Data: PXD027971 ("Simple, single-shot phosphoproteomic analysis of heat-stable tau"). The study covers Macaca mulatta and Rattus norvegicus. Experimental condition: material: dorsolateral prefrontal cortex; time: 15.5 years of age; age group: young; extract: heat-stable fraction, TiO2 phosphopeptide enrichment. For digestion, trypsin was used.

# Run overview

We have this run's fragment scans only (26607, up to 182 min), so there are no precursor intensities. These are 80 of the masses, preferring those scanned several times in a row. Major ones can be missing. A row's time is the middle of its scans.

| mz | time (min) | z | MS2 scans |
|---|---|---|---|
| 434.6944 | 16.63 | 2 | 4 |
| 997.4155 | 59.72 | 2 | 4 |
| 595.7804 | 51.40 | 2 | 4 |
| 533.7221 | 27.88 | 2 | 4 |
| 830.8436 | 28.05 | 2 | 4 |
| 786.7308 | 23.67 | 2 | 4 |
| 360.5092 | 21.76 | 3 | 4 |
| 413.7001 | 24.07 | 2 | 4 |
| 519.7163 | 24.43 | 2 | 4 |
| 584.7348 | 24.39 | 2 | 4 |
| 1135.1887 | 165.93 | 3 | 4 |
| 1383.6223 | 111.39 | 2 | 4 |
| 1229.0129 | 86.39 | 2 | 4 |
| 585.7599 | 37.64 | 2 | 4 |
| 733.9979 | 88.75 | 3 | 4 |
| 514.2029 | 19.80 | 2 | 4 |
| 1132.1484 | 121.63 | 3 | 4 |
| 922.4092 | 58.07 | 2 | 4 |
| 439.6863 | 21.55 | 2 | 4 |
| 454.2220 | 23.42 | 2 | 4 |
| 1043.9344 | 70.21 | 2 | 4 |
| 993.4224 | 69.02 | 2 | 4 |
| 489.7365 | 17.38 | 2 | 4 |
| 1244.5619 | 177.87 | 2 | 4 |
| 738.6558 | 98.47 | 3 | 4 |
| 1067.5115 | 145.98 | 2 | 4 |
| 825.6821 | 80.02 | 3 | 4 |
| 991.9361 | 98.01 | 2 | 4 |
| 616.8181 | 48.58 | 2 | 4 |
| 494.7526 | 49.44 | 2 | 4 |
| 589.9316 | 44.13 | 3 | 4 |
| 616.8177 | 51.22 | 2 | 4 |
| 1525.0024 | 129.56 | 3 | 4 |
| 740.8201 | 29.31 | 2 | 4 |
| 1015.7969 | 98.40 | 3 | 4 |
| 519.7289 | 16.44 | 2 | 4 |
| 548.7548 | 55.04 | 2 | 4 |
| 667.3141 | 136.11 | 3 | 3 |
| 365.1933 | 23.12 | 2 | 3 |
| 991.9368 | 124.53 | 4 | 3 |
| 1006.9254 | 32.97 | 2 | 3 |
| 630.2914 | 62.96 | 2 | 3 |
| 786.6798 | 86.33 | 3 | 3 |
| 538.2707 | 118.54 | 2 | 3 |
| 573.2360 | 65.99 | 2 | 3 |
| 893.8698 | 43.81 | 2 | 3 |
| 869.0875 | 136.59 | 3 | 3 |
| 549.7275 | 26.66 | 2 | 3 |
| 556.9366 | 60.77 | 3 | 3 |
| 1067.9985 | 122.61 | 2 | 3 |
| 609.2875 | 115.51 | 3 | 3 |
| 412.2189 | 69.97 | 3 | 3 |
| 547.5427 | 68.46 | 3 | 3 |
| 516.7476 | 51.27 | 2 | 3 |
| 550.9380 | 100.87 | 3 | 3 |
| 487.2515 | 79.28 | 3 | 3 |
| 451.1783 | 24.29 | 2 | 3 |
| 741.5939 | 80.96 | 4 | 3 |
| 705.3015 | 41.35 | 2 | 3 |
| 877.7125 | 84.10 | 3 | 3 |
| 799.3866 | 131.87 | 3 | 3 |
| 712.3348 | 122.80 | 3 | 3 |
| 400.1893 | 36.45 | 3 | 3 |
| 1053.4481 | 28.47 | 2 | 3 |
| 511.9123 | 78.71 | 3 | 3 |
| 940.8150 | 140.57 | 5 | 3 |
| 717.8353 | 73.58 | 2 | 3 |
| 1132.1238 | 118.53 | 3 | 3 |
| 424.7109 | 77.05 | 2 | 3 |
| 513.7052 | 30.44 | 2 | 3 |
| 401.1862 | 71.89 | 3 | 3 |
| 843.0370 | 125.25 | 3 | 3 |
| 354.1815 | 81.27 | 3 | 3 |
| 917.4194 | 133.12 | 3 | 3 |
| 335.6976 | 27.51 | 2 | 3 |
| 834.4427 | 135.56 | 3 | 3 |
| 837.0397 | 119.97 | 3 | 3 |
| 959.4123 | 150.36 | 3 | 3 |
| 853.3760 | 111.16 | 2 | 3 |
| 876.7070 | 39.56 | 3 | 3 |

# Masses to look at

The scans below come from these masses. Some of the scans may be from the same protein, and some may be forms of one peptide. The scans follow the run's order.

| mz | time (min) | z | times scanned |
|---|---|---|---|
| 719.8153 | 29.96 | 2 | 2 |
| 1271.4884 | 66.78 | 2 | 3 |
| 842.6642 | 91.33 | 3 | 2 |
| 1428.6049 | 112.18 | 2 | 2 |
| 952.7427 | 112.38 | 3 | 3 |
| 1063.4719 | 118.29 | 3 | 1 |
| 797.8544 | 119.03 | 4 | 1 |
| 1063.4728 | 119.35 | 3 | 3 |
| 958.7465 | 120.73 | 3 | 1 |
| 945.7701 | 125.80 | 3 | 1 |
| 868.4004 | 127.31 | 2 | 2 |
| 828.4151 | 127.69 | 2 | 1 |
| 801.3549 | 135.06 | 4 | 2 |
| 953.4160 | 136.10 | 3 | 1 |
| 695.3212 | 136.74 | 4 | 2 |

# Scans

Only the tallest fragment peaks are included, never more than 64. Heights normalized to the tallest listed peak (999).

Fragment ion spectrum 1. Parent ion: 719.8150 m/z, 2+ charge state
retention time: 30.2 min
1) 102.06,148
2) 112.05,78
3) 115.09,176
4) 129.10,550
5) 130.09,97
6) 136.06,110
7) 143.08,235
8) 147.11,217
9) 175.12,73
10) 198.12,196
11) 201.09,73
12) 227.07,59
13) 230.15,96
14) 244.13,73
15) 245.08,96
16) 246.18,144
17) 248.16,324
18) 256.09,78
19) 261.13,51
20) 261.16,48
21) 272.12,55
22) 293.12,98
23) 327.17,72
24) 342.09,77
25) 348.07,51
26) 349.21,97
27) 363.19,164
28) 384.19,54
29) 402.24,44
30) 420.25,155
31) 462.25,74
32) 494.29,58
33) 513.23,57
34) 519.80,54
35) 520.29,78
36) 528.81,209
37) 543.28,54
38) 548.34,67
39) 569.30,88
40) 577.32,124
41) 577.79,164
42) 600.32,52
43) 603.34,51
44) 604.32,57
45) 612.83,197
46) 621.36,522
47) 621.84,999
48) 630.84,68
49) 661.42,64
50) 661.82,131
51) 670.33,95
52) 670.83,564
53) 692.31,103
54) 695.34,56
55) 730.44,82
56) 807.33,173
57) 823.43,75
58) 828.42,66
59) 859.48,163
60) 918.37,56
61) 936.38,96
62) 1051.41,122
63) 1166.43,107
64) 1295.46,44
Assignment: ADS[Phospho]KES[Phospho]LKATTK - 0.99
Peak annotations:
147.11 → y1+
248.16 → y2+
349.21 → y3+
420.25 → y4+
548.34 → y5+
661.42 → y6+
828.42 → y7+
543.28 → y9++
129.10 → y1-H2O+
130.09 → y1-NH3+
230.15 → y2-H2O+
402.24 → y4-H2O+
730.44 → y7-H3PO4+
859.48 → y8-H3PO4+
494.29 → y9-H3PO4++
577.79 → y10-H3PO4++
256.09 → b3-H3PO4+
384.19 → b4-H3PO4+
513.23 → b5-H3PO4+
670.83 → p-H3PO4++
102.06 → imm. E
Probably co-isolated: AAEDDEDDDVDTK, 2+, precursor 719.28. Ions: b2+ 143.08, b3+ 272.12, y3+ 363.19, y4+ 462.25, y6+ 692.31, y7+ 807.33, y8+ 936.38, y9+ 1051.41, y10+ 1166.43

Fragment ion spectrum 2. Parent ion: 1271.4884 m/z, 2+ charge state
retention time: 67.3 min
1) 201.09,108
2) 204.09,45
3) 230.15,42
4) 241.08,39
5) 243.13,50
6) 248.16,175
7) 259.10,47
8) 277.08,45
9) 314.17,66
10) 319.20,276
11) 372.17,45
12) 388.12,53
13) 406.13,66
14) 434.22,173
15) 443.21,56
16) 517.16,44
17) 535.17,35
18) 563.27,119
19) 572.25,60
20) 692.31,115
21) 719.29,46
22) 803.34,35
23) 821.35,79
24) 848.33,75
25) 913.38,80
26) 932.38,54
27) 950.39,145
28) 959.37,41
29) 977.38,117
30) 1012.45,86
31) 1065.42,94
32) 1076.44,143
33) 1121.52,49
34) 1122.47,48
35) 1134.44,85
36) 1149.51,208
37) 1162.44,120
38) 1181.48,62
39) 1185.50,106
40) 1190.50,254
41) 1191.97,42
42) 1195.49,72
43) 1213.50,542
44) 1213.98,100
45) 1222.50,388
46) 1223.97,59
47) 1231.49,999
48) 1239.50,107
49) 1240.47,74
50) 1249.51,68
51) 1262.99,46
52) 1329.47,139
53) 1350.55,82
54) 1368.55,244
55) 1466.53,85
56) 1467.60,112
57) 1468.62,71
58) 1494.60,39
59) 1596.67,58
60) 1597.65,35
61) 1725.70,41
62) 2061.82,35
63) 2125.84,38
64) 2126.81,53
Assignment: AELEEM[Oxidation]EEVHPS[Phospho]DEEEEDATK - 0.99
Peak annotations:
248.16 → y2+
319.20 → y3+
434.22 → y4+
563.27 → y5+
692.31 → y6+
821.35 → y7+
950.39 → y8+
1065.42 → y9+
1329.47 → y11+
1466.53 → y12+
201.09 → b2+
314.17 → b3+
443.21 → b4+
572.25 → b5+
719.29 → b6+
848.33 → b7+
977.38 → b8+
1076.44 → b9+
1213.50 → b10+
230.15 → y2-H2O+
803.34 → y7-H2O+
932.38 → y8-H2O+
1134.44 → y10-H3PO4+
1231.49 → y11-H3PO4+
1368.55 → y12-H3PO4+
1596.67 → y14-H3PO4+
1725.70 → y15-H3PO4+
1122.47 → y19-H3PO4++
1162.44 → y19-H2O++
913.38 → b8-CH4SO+
959.37 → b8-H2O+
1012.45 → b9-CH4SO+
1149.51 → b10-CH4SO+
1195.49 → b10-H2O+
1494.60 → b13-H3PO4+
1185.50 → a10+
1222.50 → p-H3PO4++
243.13 → EL internal
277.08 → EM[Oxidation] internal
372.17 → ELE internal
388.12 → EEM[Oxidation]-H2O internal
406.13 → EEM[Oxidation] internal
535.17 → EEM[Oxidation]E internal

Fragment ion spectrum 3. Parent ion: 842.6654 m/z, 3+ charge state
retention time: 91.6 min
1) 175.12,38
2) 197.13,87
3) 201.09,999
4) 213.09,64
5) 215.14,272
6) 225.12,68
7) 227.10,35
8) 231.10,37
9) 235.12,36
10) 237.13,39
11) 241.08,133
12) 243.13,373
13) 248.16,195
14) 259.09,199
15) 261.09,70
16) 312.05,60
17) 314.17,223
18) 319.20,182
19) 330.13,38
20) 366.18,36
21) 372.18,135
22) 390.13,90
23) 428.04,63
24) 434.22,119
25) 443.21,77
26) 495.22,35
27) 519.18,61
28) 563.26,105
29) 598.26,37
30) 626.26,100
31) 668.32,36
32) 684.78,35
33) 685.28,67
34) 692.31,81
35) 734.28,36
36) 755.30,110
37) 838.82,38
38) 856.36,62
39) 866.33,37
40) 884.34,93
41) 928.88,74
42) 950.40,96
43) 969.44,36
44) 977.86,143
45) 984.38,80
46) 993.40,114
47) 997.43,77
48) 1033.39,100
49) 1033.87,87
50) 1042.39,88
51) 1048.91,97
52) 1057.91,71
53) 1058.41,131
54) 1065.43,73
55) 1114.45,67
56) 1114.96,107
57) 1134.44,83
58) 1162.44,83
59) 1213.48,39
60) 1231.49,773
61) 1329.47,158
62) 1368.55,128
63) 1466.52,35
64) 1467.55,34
Against scan 2, the neutral mass is about 15.99 Da lighter. Shared peaks include that scan's y3+, y4+, y5+, y6+, y8+, y9+, y11+ and y12+.
Assignment: AELEEMEEVHPS[Phospho]DEEEEDATK - 0.99
Peak annotations:
248.16 → y2+
319.20 → y3+
434.22 → y4+
563.26 → y5+
692.31 → y6+
950.40 → y8+
1065.43 → y9+
1329.47 → y11+
1466.52 → y12+
977.86 → y16++
1042.39 → y17++
201.09 → b2+
314.17 → b3+
443.21 → b4+
1134.44 → y10-H3PO4+
1231.49 → y11-H3PO4+
1368.55 → y12-H3PO4+
684.78 → y12-H3PO4++
838.82 → y14-H2O++
928.88 → y16-H3PO4++
993.40 → y17-H3PO4++
1033.39 → y17-H2O++
1033.87 → y17-NH3++
1057.91 → y18-H3PO4++
1114.45 → y19-H3PO4++
685.28 → b6-H2O+
215.14 → EL-CO internal
225.12 → EL-H2O internal
231.10 → EE-CO internal
235.12 → HP internal
237.13 → VH internal
241.08 → EE-H2O internal
243.13 → EL internal
259.09 → EE internal
261.09 → EM internal
366.18 → EVH internal
372.18 → ELE internal
390.13 → EEM internal
495.22 → EEVH internal
519.18 → EEME internal
1058.41 → y18-H3PO4++ isotope
1114.96 → y19-H3PO4++ isotope

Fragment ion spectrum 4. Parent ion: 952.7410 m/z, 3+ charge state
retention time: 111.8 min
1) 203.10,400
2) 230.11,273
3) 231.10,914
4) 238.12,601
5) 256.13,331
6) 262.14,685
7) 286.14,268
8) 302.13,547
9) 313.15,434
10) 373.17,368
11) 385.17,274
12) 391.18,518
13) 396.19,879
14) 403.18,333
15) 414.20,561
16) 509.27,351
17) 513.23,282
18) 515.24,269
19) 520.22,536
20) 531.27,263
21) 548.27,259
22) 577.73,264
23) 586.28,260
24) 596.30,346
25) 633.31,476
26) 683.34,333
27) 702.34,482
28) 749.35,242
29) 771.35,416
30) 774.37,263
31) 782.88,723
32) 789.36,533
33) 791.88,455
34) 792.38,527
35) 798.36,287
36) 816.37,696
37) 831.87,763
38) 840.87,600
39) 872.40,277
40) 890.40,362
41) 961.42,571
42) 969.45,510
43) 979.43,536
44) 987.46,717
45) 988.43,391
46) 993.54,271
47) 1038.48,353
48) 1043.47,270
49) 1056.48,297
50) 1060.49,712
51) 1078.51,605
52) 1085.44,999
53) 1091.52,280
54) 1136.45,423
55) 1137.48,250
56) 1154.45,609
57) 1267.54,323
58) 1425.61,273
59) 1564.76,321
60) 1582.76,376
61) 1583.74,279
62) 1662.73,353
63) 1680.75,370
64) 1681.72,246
Assignment: TEATQGLDYVPSAGTIS[Phospho]PTSS[Phospho]LEEDK - 0.60; alternatively TEATQGLDYVPSAGTIS[Phospho]PTS[Phospho]SLEEDK - 0.35
The peaks do not settle the modification site.
Peak annotations (best match):
262.14 → y2+
391.18 → y3+
520.22 → y4+
633.31 → y5+
1085.44 → y9+
231.10 → b2+
302.13 → b3+
403.18 → b4+
816.37 → b8+
979.43 → b9+
1078.51 → b10+
373.17 → y3-H2O+
789.36 → y7-H3PO4+
987.46 → y9-H3PO4+
1154.45 → y10-H3PO4+
577.73 → y10-H3PO4++
1267.54 → y11-H3PO4+
1425.61 → y13-H3PO4+
1680.75 → y16-H3PO4+
840.87 → y16-H3PO4++
385.17 → b4-H2O+
513.23 → b5-H2O+
683.34 → b7-H2O+
798.36 → b8-H2O+
961.42 → b9-H2O+
1060.49 → b10-H2O+
203.10 → a2+
230.11 → TQ internal
238.12 → PSA-H2O internal
256.13 → PSA internal
286.14 → GLD internal
313.15 → PSAG internal
414.20 → QGLD internal

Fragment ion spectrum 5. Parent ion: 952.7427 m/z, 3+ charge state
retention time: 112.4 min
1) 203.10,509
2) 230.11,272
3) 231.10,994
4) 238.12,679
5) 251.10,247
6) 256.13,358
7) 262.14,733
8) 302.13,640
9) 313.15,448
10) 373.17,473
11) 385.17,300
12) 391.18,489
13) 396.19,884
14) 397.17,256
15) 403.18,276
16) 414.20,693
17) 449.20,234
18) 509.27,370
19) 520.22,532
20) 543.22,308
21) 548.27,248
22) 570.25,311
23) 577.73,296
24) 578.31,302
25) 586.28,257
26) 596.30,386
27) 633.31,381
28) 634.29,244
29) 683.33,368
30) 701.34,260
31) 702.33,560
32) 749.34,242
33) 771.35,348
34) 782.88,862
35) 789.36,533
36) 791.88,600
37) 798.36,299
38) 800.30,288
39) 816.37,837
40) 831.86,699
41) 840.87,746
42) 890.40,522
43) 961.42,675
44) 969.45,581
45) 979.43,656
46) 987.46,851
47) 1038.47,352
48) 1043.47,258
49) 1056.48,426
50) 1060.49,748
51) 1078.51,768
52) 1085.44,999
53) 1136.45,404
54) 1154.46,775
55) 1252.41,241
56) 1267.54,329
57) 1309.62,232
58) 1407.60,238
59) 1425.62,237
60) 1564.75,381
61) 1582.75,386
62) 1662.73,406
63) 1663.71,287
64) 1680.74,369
Assignment: TEATQGLDYVPSAGTIS[Phospho]PTSS[Phospho]LEEDK - 0.90; alternatively TEATQGLDYVPSAGTIS[Phospho]PTS[Phospho]SLEEDK - 0.05
The peaks do not settle the modification site.
Peak annotations (best match):
262.14 → y2+
391.18 → y3+
520.22 → y4+
633.31 → y5+
800.30 → y6+
1085.44 → y9+
543.22 → y9++
231.10 → b2+
302.13 → b3+
403.18 → b4+
701.34 → b7+
816.37 → b8+
979.43 → b9+
1078.51 → b10+
373.17 → y3-H2O+
702.33 → y6-H3PO4+
789.36 → y7-H3PO4+
987.46 → y9-H3PO4+
1154.46 → y10-H3PO4+
577.73 → y10-H3PO4++
1267.54 → y11-H3PO4+
1425.62 → y13-H3PO4+
1680.74 → y16-H3PO4+
840.87 → y16-H3PO4++
385.17 → b4-H2O+
570.25 → b6-H2O+
683.33 → b7-H2O+
798.36 → b8-H2O+
961.42 → b9-H2O+
1060.49 → b10-H2O+
203.10 → a2+
230.11 → TQ internal
238.12 → PSA-H2O internal
256.13 → PSA internal
313.15 → PSAG internal
414.20 → QGLD internal
449.20 → GLDY internal

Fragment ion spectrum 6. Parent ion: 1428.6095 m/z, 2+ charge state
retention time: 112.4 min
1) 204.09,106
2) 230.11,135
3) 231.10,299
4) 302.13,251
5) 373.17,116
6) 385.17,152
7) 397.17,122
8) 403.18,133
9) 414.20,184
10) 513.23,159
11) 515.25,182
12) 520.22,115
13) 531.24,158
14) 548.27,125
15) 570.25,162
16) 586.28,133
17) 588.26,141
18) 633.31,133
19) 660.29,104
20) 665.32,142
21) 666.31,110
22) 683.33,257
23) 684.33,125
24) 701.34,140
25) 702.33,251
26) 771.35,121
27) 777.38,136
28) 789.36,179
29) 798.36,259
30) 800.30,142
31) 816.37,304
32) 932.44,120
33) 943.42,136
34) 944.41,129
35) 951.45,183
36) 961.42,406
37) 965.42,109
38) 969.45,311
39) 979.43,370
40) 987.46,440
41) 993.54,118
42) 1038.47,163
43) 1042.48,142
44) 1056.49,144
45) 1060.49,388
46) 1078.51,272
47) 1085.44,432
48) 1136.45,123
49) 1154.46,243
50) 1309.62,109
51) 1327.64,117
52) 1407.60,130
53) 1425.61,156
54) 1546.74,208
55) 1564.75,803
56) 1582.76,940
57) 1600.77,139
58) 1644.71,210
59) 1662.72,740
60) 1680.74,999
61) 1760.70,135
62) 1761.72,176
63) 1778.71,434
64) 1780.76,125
Same neutral mass as scan 5, in a different charge state and at about the same time. Recurring here: scan 5's b4+, b7+, b8+, b9+, b10+, y5+, y6+ and y9+.
Assignment: TEATQGLDYVPSAGTIS[Phospho]PTSS[Phospho]LEEDK - 0.90
Peak annotations:
633.31 → y5+
800.30 → y6+
1085.44 → y9+
1778.71 → y16+
231.10 → b2+
302.13 → b3+
403.18 → b4+
531.24 → b5+
588.26 → b6+
701.34 → b7+
816.37 → b8+
979.43 → b9+
1078.51 → b10+
373.17 → y3-H2O+
702.33 → y6-H3PO4+
789.36 → y7-H3PO4+
987.46 → y9-H3PO4+
1154.46 → y10-H3PO4+
1425.61 → y13-H3PO4+
1680.74 → y16-H3PO4+
1760.70 → y16-H2O+
385.17 → b4-H2O+
513.23 → b5-H2O+
570.25 → b6-H2O+
683.33 → b7-H2O+
798.36 → b8-H2O+
961.42 → b9-H2O+
1060.49 → b10-H2O+
951.45 → a9+
230.11 → TQ internal
414.20 → QGLD internal
1761.72 → y16-H2O+ isotope

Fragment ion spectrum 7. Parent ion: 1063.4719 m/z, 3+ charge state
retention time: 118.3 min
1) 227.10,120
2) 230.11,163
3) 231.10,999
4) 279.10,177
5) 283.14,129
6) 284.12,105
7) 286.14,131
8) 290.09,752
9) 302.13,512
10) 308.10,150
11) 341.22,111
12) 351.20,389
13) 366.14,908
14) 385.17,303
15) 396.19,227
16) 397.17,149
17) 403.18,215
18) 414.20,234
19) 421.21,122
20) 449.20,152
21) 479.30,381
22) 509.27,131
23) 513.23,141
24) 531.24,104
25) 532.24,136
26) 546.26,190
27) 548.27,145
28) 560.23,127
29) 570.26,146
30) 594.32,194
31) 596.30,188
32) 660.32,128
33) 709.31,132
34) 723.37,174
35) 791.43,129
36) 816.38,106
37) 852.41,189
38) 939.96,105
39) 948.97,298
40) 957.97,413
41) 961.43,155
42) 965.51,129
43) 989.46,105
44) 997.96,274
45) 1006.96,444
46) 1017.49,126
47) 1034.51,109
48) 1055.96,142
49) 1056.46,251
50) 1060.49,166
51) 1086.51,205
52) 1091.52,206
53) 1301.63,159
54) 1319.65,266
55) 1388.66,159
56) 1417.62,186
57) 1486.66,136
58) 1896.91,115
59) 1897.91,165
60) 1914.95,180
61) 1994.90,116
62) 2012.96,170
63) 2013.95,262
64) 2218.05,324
Against scan 5, the neutral mass is about 332.19 Da heavier. The peaks in common include scan 5's b2+, b3+, b4+ and b8+. Moved by the same mass, divided by the ion's charge: scan 5's y2+ to 594.32 (y5+ here), y3+ to 723.37 (y6+ here), y4+ to 852.41 (y7+ here), y9+ to 1417.62 (y12+ here), y9++ to 709.31 (y12++ here).
Assignment: TEATQGLDYVPSAGTIS[Phospho]PTSS[Phospho]LEEDKGFK - 0.70; alternatively TEATQGLDYVPSAGTIS[Phospho]PTS[Phospho]SLEEDKGFK - 0.15; alternatively TEATQGLDYVPSAGTIS[Phospho]PT[Phospho]SSLEEDKGFK - 0.05
The peaks do not settle the modification site.
Peak annotations (best match):
351.20 → y3+
479.30 → y4+
594.32 → y5+
723.37 → y6+
852.41 → y7+
1417.62 → y12+
709.31 → y12++
1055.96 → y19++
231.10 → b2+
302.13 → b3+
403.18 → b4+
531.24 → b5+
816.38 → b8+
1034.51 → y9-H3PO4+
1319.65 → y12-H3PO4+
660.32 → y12-H3PO4++
1486.66 → y13-H3PO4+
1006.96 → y19-H3PO4++
284.12 → b3-H2O+
385.17 → b4-H2O+
513.23 → b5-H2O+
570.26 → b6-H2O+
961.43 → b9-H2O+
1060.49 → b10-H2O+
230.11 → TQ internal
279.10 → DY internal
286.14 → GLD internal
414.20 → QGLD internal
449.20 → GLDY internal
1056.46 → y19++ isotope

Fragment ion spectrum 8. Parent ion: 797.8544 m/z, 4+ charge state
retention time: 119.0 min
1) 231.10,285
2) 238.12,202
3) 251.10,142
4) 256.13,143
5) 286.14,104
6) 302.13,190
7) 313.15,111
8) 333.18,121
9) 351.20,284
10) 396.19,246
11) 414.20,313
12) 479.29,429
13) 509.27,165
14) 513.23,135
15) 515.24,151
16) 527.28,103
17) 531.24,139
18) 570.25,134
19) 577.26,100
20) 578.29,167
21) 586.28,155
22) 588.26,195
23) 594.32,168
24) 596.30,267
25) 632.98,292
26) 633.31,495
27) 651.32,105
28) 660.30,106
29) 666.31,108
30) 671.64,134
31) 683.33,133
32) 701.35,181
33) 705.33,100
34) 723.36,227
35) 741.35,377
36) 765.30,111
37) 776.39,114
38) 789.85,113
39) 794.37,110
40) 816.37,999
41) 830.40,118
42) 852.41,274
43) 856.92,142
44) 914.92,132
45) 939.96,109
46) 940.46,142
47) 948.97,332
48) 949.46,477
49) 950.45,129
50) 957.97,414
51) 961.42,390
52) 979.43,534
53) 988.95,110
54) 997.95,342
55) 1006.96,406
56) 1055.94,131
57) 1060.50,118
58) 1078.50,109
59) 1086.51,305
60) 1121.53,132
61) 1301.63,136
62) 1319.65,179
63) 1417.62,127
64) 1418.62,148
Assignment: TEATQGLDYVPSAGTIS[Phospho]PTSS[Phospho]LEEDKGFK - 0.45; alternatively TEATQGLDYVPSAGTIS[Phospho]PTS[Phospho]SLEEDKGFK - 0.30; alternatively TEATQGLDYVPSAGT[Phospho]ISPTSS[Phospho]LEEDKGFK - 0.10; alternatively TEATQGLDYVPSAGT[Phospho]ISPTS[Phospho]SLEEDKGFK - 0.05
The peaks do not settle the modification site.
Peak annotations (best match):
351.20 → y3+
479.29 → y4+
594.32 → y5+
723.36 → y6+
852.41 → y7+
1417.62 → y12+
1055.94 → y19++
231.10 → b2+
302.13 → b3+
531.24 → b5+
588.26 → b6+
701.35 → b7+
816.37 → b8+
979.43 → b9+
1078.50 → b10+
1121.53 → y10-H3PO4+
1319.65 → y12-H3PO4+
914.92 → y17-H3PO4++
1006.96 → y19-H3PO4++
513.23 → b5-H2O+
570.25 → b6-H2O+
683.33 → b7-H2O+
961.42 → b9-H2O+
1060.50 → b10-H2O+
238.12 → PSA-H2O internal
256.13 → PSA internal
286.14 → GLD internal
313.15 → PSAG internal
414.20 → QGLD internal
527.28 → PSAGTI internal
1418.62 → y12+ isotope

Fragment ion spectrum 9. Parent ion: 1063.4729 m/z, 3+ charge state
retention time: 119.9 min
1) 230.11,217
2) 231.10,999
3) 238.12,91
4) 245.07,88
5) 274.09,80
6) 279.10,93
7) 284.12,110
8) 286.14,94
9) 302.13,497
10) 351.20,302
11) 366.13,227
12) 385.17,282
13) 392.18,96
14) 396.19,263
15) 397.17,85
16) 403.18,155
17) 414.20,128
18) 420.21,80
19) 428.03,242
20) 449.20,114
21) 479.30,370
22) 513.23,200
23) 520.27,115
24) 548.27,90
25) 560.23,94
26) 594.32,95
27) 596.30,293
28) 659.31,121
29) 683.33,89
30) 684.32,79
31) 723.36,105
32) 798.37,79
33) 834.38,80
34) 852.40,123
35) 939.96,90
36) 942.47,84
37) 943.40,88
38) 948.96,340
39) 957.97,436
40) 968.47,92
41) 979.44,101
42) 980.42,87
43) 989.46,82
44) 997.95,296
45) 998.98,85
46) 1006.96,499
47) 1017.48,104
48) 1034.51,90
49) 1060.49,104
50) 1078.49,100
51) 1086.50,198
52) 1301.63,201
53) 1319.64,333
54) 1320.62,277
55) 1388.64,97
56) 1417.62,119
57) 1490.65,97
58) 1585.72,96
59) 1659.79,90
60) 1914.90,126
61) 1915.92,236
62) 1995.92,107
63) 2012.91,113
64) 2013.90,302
Compared with scan 5, the neutral mass is about 332.19 Da heavier. The peaks in common include scan 5's b2+, b3+, b4+, b9+ and b10+. Shifted by that mass: that scan's y2+ to 594.32 (y5+ here), y3+ to 723.36 (y6+ here), y4+ to 852.40 (y7+ here), y9+ to 1417.62 (y12+ here).
Assignment: TEATQGLDYVPSAGTIS[Phospho]PTSS[Phospho]LEEDKGFK - 0.55; alternatively TEATQGLDYVPSAGTIS[Phospho]PTS[Phospho]SLEEDKGFK - 0.15; alternatively TEATQGLDYVPSAGTIS[Phospho]PT[Phospho]SSLEEDKGFK - 0.05
The peaks do not settle the modification site.
Peak annotations (best match):
351.20 → y3+
479.30 → y4+
594.32 → y5+
723.36 → y6+
852.40 → y7+
1417.62 → y12+
231.10 → b2+
302.13 → b3+
403.18 → b4+
979.44 → b9+
1078.49 → b10+
834.38 → y7-H2O+
1034.51 → y9-H3PO4+
1319.64 → y12-H3PO4+
2012.91 → y19-H3PO4+
1006.96 → y19-H3PO4++
284.12 → b3-H2O+
385.17 → b4-H2O+
513.23 → b5-H2O+
683.33 → b7-H2O+
684.32 → b7-NH3+
798.37 → b8-H2O+
1060.49 → b10-H2O+
230.11 → TQ internal
245.07 → ED internal
279.10 → DY internal
286.14 → GLD internal
392.18 → LDY internal
414.20 → QGLD internal

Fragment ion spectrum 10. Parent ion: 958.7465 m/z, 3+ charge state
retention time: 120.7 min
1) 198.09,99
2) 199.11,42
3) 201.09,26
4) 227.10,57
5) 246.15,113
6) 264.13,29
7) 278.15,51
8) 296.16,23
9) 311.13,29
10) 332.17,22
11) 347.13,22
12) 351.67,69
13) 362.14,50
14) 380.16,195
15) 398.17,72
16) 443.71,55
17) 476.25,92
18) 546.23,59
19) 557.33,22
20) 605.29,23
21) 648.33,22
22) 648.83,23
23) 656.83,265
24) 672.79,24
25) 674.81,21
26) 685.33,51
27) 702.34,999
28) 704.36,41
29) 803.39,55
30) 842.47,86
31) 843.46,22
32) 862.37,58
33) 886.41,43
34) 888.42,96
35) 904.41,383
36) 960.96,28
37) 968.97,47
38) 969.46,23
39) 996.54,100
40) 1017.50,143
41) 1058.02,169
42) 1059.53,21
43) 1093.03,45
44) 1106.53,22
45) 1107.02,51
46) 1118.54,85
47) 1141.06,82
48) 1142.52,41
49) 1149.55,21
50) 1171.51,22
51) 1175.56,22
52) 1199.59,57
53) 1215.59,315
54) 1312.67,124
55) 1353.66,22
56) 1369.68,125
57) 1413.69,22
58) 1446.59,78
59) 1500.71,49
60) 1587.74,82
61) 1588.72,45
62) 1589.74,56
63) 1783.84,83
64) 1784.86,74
Assignment: EAQS[Phospho]PS[Phospho]PPHPVSMGPPTLW[Oxidation]PETEAR - 0.99
Peak annotations:
246.15 → y2+
476.25 → y4+
605.29 → y5+
702.34 → y6+
351.67 → y6++
904.41 → y7+
1017.50 → y8+
1118.54 → y9+
1215.59 → y10+
656.83 → y11++
1369.68 → y12+
1500.71 → y13+
1587.74 → y14+
960.96 → y17++
1058.02 → y19++
201.09 → b2+
886.41 → y7-H2O+
443.71 → y7-H2O++
1141.06 → y21-H3PO4++
311.13 → b3-H2O+
398.17 → b4-H3PO4+
199.11 → PT internal
227.10 → PE internal
278.15 → PPT-H2O internal
296.16 → PPT internal
332.17 → PPH internal

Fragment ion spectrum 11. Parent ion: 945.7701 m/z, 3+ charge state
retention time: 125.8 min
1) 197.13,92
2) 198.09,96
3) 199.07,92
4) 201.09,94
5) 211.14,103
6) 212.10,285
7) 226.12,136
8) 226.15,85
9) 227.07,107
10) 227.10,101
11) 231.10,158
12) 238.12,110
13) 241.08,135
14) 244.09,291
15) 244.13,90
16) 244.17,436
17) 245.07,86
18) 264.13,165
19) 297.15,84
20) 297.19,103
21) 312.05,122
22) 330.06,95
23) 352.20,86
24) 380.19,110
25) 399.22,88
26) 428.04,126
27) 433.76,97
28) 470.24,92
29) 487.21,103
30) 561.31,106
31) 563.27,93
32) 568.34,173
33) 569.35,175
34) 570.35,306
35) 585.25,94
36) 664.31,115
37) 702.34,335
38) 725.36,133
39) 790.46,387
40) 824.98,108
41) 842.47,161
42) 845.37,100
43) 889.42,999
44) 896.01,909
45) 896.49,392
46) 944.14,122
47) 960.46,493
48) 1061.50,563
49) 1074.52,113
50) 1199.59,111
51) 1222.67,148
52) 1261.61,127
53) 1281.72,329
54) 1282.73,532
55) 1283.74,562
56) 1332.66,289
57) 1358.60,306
Assignment: LSS[Phospho]FATSVAEDQSVASLTAPQTEETGK via the M+1 peak - 0.25; alternatively LS[Phospho]SFATSVAEDQSVASLTAPQTEETGK via the M+1 peak - 0.25; alternatively LSSFATS[Phospho]VAEDQSVASLTAPQTEETGK via the M+1 peak - 0.15; alternatively LSSFAT[Phospho]SVAEDQSVASLTAPQTEETGK via the M+1 peak - 0.10
The peaks do not settle the modification site.
Peak annotations (best match):
563.27 → y5+
664.31 → y6+
889.42 → y8+
960.46 → y9+
1061.50 → y10+
1261.61 → y12+
1332.66 → y13+
1074.52 → y21++
297.15 → APQ internal
585.25 → PQTEE internal

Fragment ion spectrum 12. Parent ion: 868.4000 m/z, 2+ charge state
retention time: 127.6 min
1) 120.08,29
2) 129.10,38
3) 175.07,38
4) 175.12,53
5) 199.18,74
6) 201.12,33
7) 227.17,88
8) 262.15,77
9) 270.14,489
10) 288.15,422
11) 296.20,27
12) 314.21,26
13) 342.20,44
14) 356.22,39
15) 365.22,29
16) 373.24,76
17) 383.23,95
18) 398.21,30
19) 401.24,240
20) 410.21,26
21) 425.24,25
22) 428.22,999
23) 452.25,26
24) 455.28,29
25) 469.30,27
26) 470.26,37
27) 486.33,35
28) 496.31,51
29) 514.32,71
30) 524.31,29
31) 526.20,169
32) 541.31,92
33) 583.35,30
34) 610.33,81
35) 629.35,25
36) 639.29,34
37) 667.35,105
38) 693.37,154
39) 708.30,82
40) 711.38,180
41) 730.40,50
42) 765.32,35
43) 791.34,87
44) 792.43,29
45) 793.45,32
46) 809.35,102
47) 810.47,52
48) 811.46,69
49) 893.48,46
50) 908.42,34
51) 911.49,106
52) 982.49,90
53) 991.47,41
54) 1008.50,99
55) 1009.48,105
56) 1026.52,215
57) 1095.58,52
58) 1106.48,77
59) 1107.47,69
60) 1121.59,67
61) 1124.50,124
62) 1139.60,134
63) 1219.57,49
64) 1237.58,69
Assignment: SSLLLDTVTS[Phospho]IPS[Phospho]SR - 0.80; alternatively SSLLLDTVTS[Phospho]IPSS[Phospho]R - 0.10; alternatively SSLLLDTVT[Phospho]SIPS[Phospho]SR - 0.05
The peaks do not settle the modification site.
Peak annotations (best match):
175.12 → y1+
262.15 → y2+
526.20 → y4+
639.29 → y5+
175.07 → b2+
288.15 → b3+
401.24 → b4+
514.32 → b5+
629.35 → b6+
730.40 → b7+
428.22 → y4-H3PO4+
541.31 → y5-H3PO4+
708.30 → y6-H3PO4+
809.35 → y7-H3PO4+
908.42 → y8-H3PO4+
1124.50 → y10-H3PO4+
1237.58 → y11-H3PO4+
270.14 → b3-H2O+
383.23 → b4-H2O+
496.31 → b5-H2O+
811.46 → b8-H2O+
373.24 → a4+
486.33 → a5+
199.18 → LL-CO internal
201.12 → SL internal
227.17 → LL internal
296.20 → SLL-H2O internal
314.21 → SLL internal
342.20 → LLD internal
455.28 → LLLD internal

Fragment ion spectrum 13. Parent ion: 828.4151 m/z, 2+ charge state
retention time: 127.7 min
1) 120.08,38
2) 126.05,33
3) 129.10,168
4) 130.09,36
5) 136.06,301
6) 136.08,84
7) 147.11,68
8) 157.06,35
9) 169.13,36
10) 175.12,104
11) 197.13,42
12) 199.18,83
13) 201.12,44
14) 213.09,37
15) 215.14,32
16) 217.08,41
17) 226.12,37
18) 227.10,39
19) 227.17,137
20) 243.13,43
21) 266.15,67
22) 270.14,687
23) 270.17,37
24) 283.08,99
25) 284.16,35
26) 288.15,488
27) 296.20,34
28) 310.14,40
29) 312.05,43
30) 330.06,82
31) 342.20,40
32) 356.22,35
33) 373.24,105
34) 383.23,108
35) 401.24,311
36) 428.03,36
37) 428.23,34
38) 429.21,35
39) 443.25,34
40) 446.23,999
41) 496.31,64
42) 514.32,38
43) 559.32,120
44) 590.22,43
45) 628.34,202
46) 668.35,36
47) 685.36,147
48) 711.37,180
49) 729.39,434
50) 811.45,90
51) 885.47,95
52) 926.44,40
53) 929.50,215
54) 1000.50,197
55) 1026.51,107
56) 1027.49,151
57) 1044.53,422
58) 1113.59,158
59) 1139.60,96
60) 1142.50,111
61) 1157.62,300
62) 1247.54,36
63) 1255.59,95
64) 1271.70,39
Assignment: SSLLLDTVTS[Phospho]IPSSR - 0.95
Peak annotations:
175.12 → y1+
446.23 → y4+
559.32 → y5+
926.44 → y8+
1142.50 → y10+
1255.59 → y11+
288.15 → b3+
401.24 → b4+
514.32 → b5+
428.23 → y4-H2O+
429.21 → y4-NH3+
628.34 → y6-H3PO4+
729.39 → y7-H3PO4+
929.50 → y9-H3PO4+
1044.53 → y10-H3PO4+
1157.62 → y11-H3PO4+
157.06 → b2-H2O+
270.14 → b3-H2O+
383.23 → b4-H2O+
496.31 → b5-H2O+
811.45 → b8-H2O+
373.24 → a4+
199.18 → LL-CO internal
201.12 → SL internal
217.08 → DT internal
227.17 → LL internal
342.20 → LLD internal
443.25 → LLDT internal

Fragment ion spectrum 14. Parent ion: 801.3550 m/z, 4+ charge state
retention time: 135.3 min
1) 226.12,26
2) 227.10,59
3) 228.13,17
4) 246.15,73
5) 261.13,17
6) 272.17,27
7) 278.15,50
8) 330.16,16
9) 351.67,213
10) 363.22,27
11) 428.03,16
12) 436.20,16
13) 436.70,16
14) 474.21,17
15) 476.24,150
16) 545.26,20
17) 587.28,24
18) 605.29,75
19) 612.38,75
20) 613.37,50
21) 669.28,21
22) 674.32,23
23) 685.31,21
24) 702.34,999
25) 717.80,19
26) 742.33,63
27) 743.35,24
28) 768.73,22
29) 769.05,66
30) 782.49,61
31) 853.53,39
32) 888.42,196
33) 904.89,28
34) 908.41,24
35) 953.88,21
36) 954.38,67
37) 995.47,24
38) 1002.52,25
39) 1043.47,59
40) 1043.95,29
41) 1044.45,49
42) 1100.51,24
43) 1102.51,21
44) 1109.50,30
Compared with scan 10, this peptide measures about 328.17 Da heavier. Recurring here: scan 10's y2+, y4+, y5+, y6+ and y6++.
Assignment: SEKEAQS[Phospho]PS[Phospho]PPHPVSMGPPTLWPETEAR - 0.80
Peak annotations:
246.15 → y2+
476.24 → y4+
605.29 → y5+
702.34 → y6+
351.67 → y6++
888.42 → y7+
474.21 → b4+
545.26 → b5+
953.88 → b17++
587.28 → y5-H2O+
685.31 → y6-NH3+
436.20 → y7-NH3++
742.33 → b7-H3PO4+
669.28 → b12-H3PO4++
717.80 → b13-H3PO4++
904.89 → b17-H3PO4++
227.10 → PE internal
436.70 → y7-NH3++ isotope

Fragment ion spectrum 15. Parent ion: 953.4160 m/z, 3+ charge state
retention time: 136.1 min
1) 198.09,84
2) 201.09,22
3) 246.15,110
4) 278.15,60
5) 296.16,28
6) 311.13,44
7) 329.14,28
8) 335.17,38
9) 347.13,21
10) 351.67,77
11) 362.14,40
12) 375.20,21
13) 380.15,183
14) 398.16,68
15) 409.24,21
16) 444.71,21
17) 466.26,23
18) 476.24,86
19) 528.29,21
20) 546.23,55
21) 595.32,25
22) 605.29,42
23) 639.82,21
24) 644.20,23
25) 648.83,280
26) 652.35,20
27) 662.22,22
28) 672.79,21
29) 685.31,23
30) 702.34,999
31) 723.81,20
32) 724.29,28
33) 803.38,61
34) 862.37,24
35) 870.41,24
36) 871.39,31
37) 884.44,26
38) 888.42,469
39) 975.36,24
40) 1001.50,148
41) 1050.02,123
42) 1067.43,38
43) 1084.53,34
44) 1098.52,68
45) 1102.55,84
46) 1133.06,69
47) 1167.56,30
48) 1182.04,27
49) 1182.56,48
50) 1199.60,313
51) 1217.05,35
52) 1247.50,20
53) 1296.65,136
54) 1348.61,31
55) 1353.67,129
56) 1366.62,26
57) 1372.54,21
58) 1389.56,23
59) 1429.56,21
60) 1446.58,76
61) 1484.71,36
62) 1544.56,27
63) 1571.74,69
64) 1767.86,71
Against scan 10, the neutral mass is about 15.99 Da lighter. Shared peaks include that scan's b2+, y2+, y4+, y5+, y6+ and y6++. Moved by the same mass, divided by the ion's charge: that scan's y7+ to 888.42, y8+ to 1001.50, y9+ to 1102.55, y10+ to 1199.60, y11++ to 648.83.
Assignment: EAQS[Phospho]PS[Phospho]PPHPVSMGPPTLWPETEAR - 0.99
Peak annotations:
246.15 → y2+
375.20 → y3+
476.24 → y4+
605.29 → y5+
702.34 → y6+
351.67 → y6++
888.42 → y7+
444.71 → y7++
1001.50 → y8+
1102.55 → y9+
1199.60 → y10+
1296.65 → y11+
648.83 → y11++
1353.67 → y12+
1484.71 → y13+
1571.74 → y14+
1767.86 → y16+
884.44 → y16++
1050.02 → y19++
1182.04 → y21++
201.09 → b2+
329.14 → b3+
685.31 → y6-NH3+
870.41 → y7-H2O+
871.39 → y7-NH3+
1182.56 → y10-NH3+
639.82 → y11-H2O++
1133.06 → y21-H3PO4++
311.13 → b3-H2O+
398.16 → b4-H3PO4+
662.22 → b6-H3PO4+
1544.56 → b14-H2O+
278.15 → PPT-H2O internal
296.16 → PPT internal
409.24 → PPTL internal
528.29 → PPHPV internal
595.32 → PPTLW internal

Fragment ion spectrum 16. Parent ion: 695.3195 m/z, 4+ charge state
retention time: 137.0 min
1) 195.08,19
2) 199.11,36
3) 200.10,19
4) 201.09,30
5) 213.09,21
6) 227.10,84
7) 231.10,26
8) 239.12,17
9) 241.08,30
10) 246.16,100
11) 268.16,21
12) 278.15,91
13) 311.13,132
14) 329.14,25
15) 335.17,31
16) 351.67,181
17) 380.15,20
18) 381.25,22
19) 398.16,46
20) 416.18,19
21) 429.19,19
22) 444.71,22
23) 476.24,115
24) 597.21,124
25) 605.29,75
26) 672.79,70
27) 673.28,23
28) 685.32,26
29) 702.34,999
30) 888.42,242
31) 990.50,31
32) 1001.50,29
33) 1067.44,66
Relative to scan 15, this peptide measures about 79.98 Da lighter. Shared peaks include that scan's y2+, y4+, y5+, y6+, y6++, y7+, y7++ and y8+.
Assignment: EAQSPS[Phospho]PPHPVSMGPPTLWPETEAR - 0.65; alternatively EAQSPSPPHPVS[Phospho]MGPPTLWPETEAR - 0.15; alternatively EAQS[Phospho]PSPPHPVSMGPPTLWPETEAR - 0.05
The peaks do not settle the modification site.
Peak annotations (best match):
246.16 → y2+
476.24 → y4+
605.29 → y5+
702.34 → y6+
351.67 → y6++
888.42 → y7+
444.71 → y7++
1001.50 → y8+
201.09 → b2+
329.14 → b3+
416.18 → b4+
685.32 → y6-NH3+
311.13 → b3-H2O+
398.16 → b4-H2O+
199.11 → PT internal
200.10 → AQ internal
213.09 → ET-H2O internal
227.10 → PE internal
231.10 → ET internal

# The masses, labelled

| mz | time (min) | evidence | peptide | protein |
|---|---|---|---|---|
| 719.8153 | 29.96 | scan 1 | ADS[Phospho]KES[Phospho]LKATTK | Microtubule associated protein 1A (G7MX09) |
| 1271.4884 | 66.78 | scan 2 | AELEEM[Oxidation]EEVHPS[Phospho]DEEEEDATK | Microtubule associated protein 1A (G7MX09) |
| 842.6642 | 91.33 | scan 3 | AELEEMEEVHPS[Phospho]DEEEEDATK | Microtubule associated protein 1A (G7MX09) |
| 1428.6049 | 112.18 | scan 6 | TEATQGLDYVPSAGTIS[Phospho]PTSS[Phospho]LEEDK | Microtubule associated protein 1A (G7MX09) |
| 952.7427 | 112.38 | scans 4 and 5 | TEATQGLDYVPSAGTIS[Phospho]PTSS[Phospho]LEEDK (site uncertain) | Microtubule associated protein 1A (G7MX09) |
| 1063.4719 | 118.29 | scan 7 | TEATQGLDYVPSAGTIS[Phospho]PTSS[Phospho]LEEDKGFK (site uncertain) | Microtubule associated protein 1A (G7MX09) |
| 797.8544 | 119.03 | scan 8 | TEATQGLDYVPSAGTIS[Phospho]PTSS[Phospho]LEEDKGFK (site uncertain) | Microtubule associated protein 1A (G7MX09) |
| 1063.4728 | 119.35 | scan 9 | TEATQGLDYVPSAGTIS[Phospho]PTSS[Phospho]LEEDKGFK (uncertain) | Microtubule associated protein 1A (G7MX09), if the peptide is right |
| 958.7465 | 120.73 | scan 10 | EAQS[Phospho]PS[Phospho]PPHPVSMGPPTLW[Oxidation]PETEAR | a variant or close relative of Microtubule associated protein 1A (G7MX09) |
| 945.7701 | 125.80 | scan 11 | LSS[Phospho]FATSVAEDQSVASLTAPQTEETGK via the M+1 peak (only a guess) | Microtubule associated protein 1A (G7MX09), if the peptide is right |
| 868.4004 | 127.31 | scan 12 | SSLLLDTVTS[Phospho]IPS[Phospho]SR (site uncertain) | Microtubule associated protein 1A (G7MX09) |
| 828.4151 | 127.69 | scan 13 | SSLLLDTVTS[Phospho]IPSSR | Microtubule associated protein 1A (G7MX09) |
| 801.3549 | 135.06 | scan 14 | SEKEAQS[Phospho]PS[Phospho]PPHPVSMGPPTLWPETEAR (uncertain) | a variant or close relative of Microtubule associated protein 1A (G7MX09), if the peptide is right |
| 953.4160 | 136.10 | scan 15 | EAQS[Phospho]PS[Phospho]PPHPVSMGPPTLWPETEAR | a variant or close relative of Microtubule associated protein 1A (G7MX09) |
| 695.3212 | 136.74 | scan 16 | EAQSPS[Phospho]PPHPVSMGPPTLWPETEAR (site uncertain) | a variant or close relative of Microtubule associated protein 1A (G7MX09) |

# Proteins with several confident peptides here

- Scans 1, 2, 3, 4, 5, 6, 7, 8, 10, 12, 13, 15 and 16: 6 peptides of Microtubule associated protein 1A (EGK_17426, G7MX09) or of its close relatives. Scans 9, 11 and 14 may belong here too.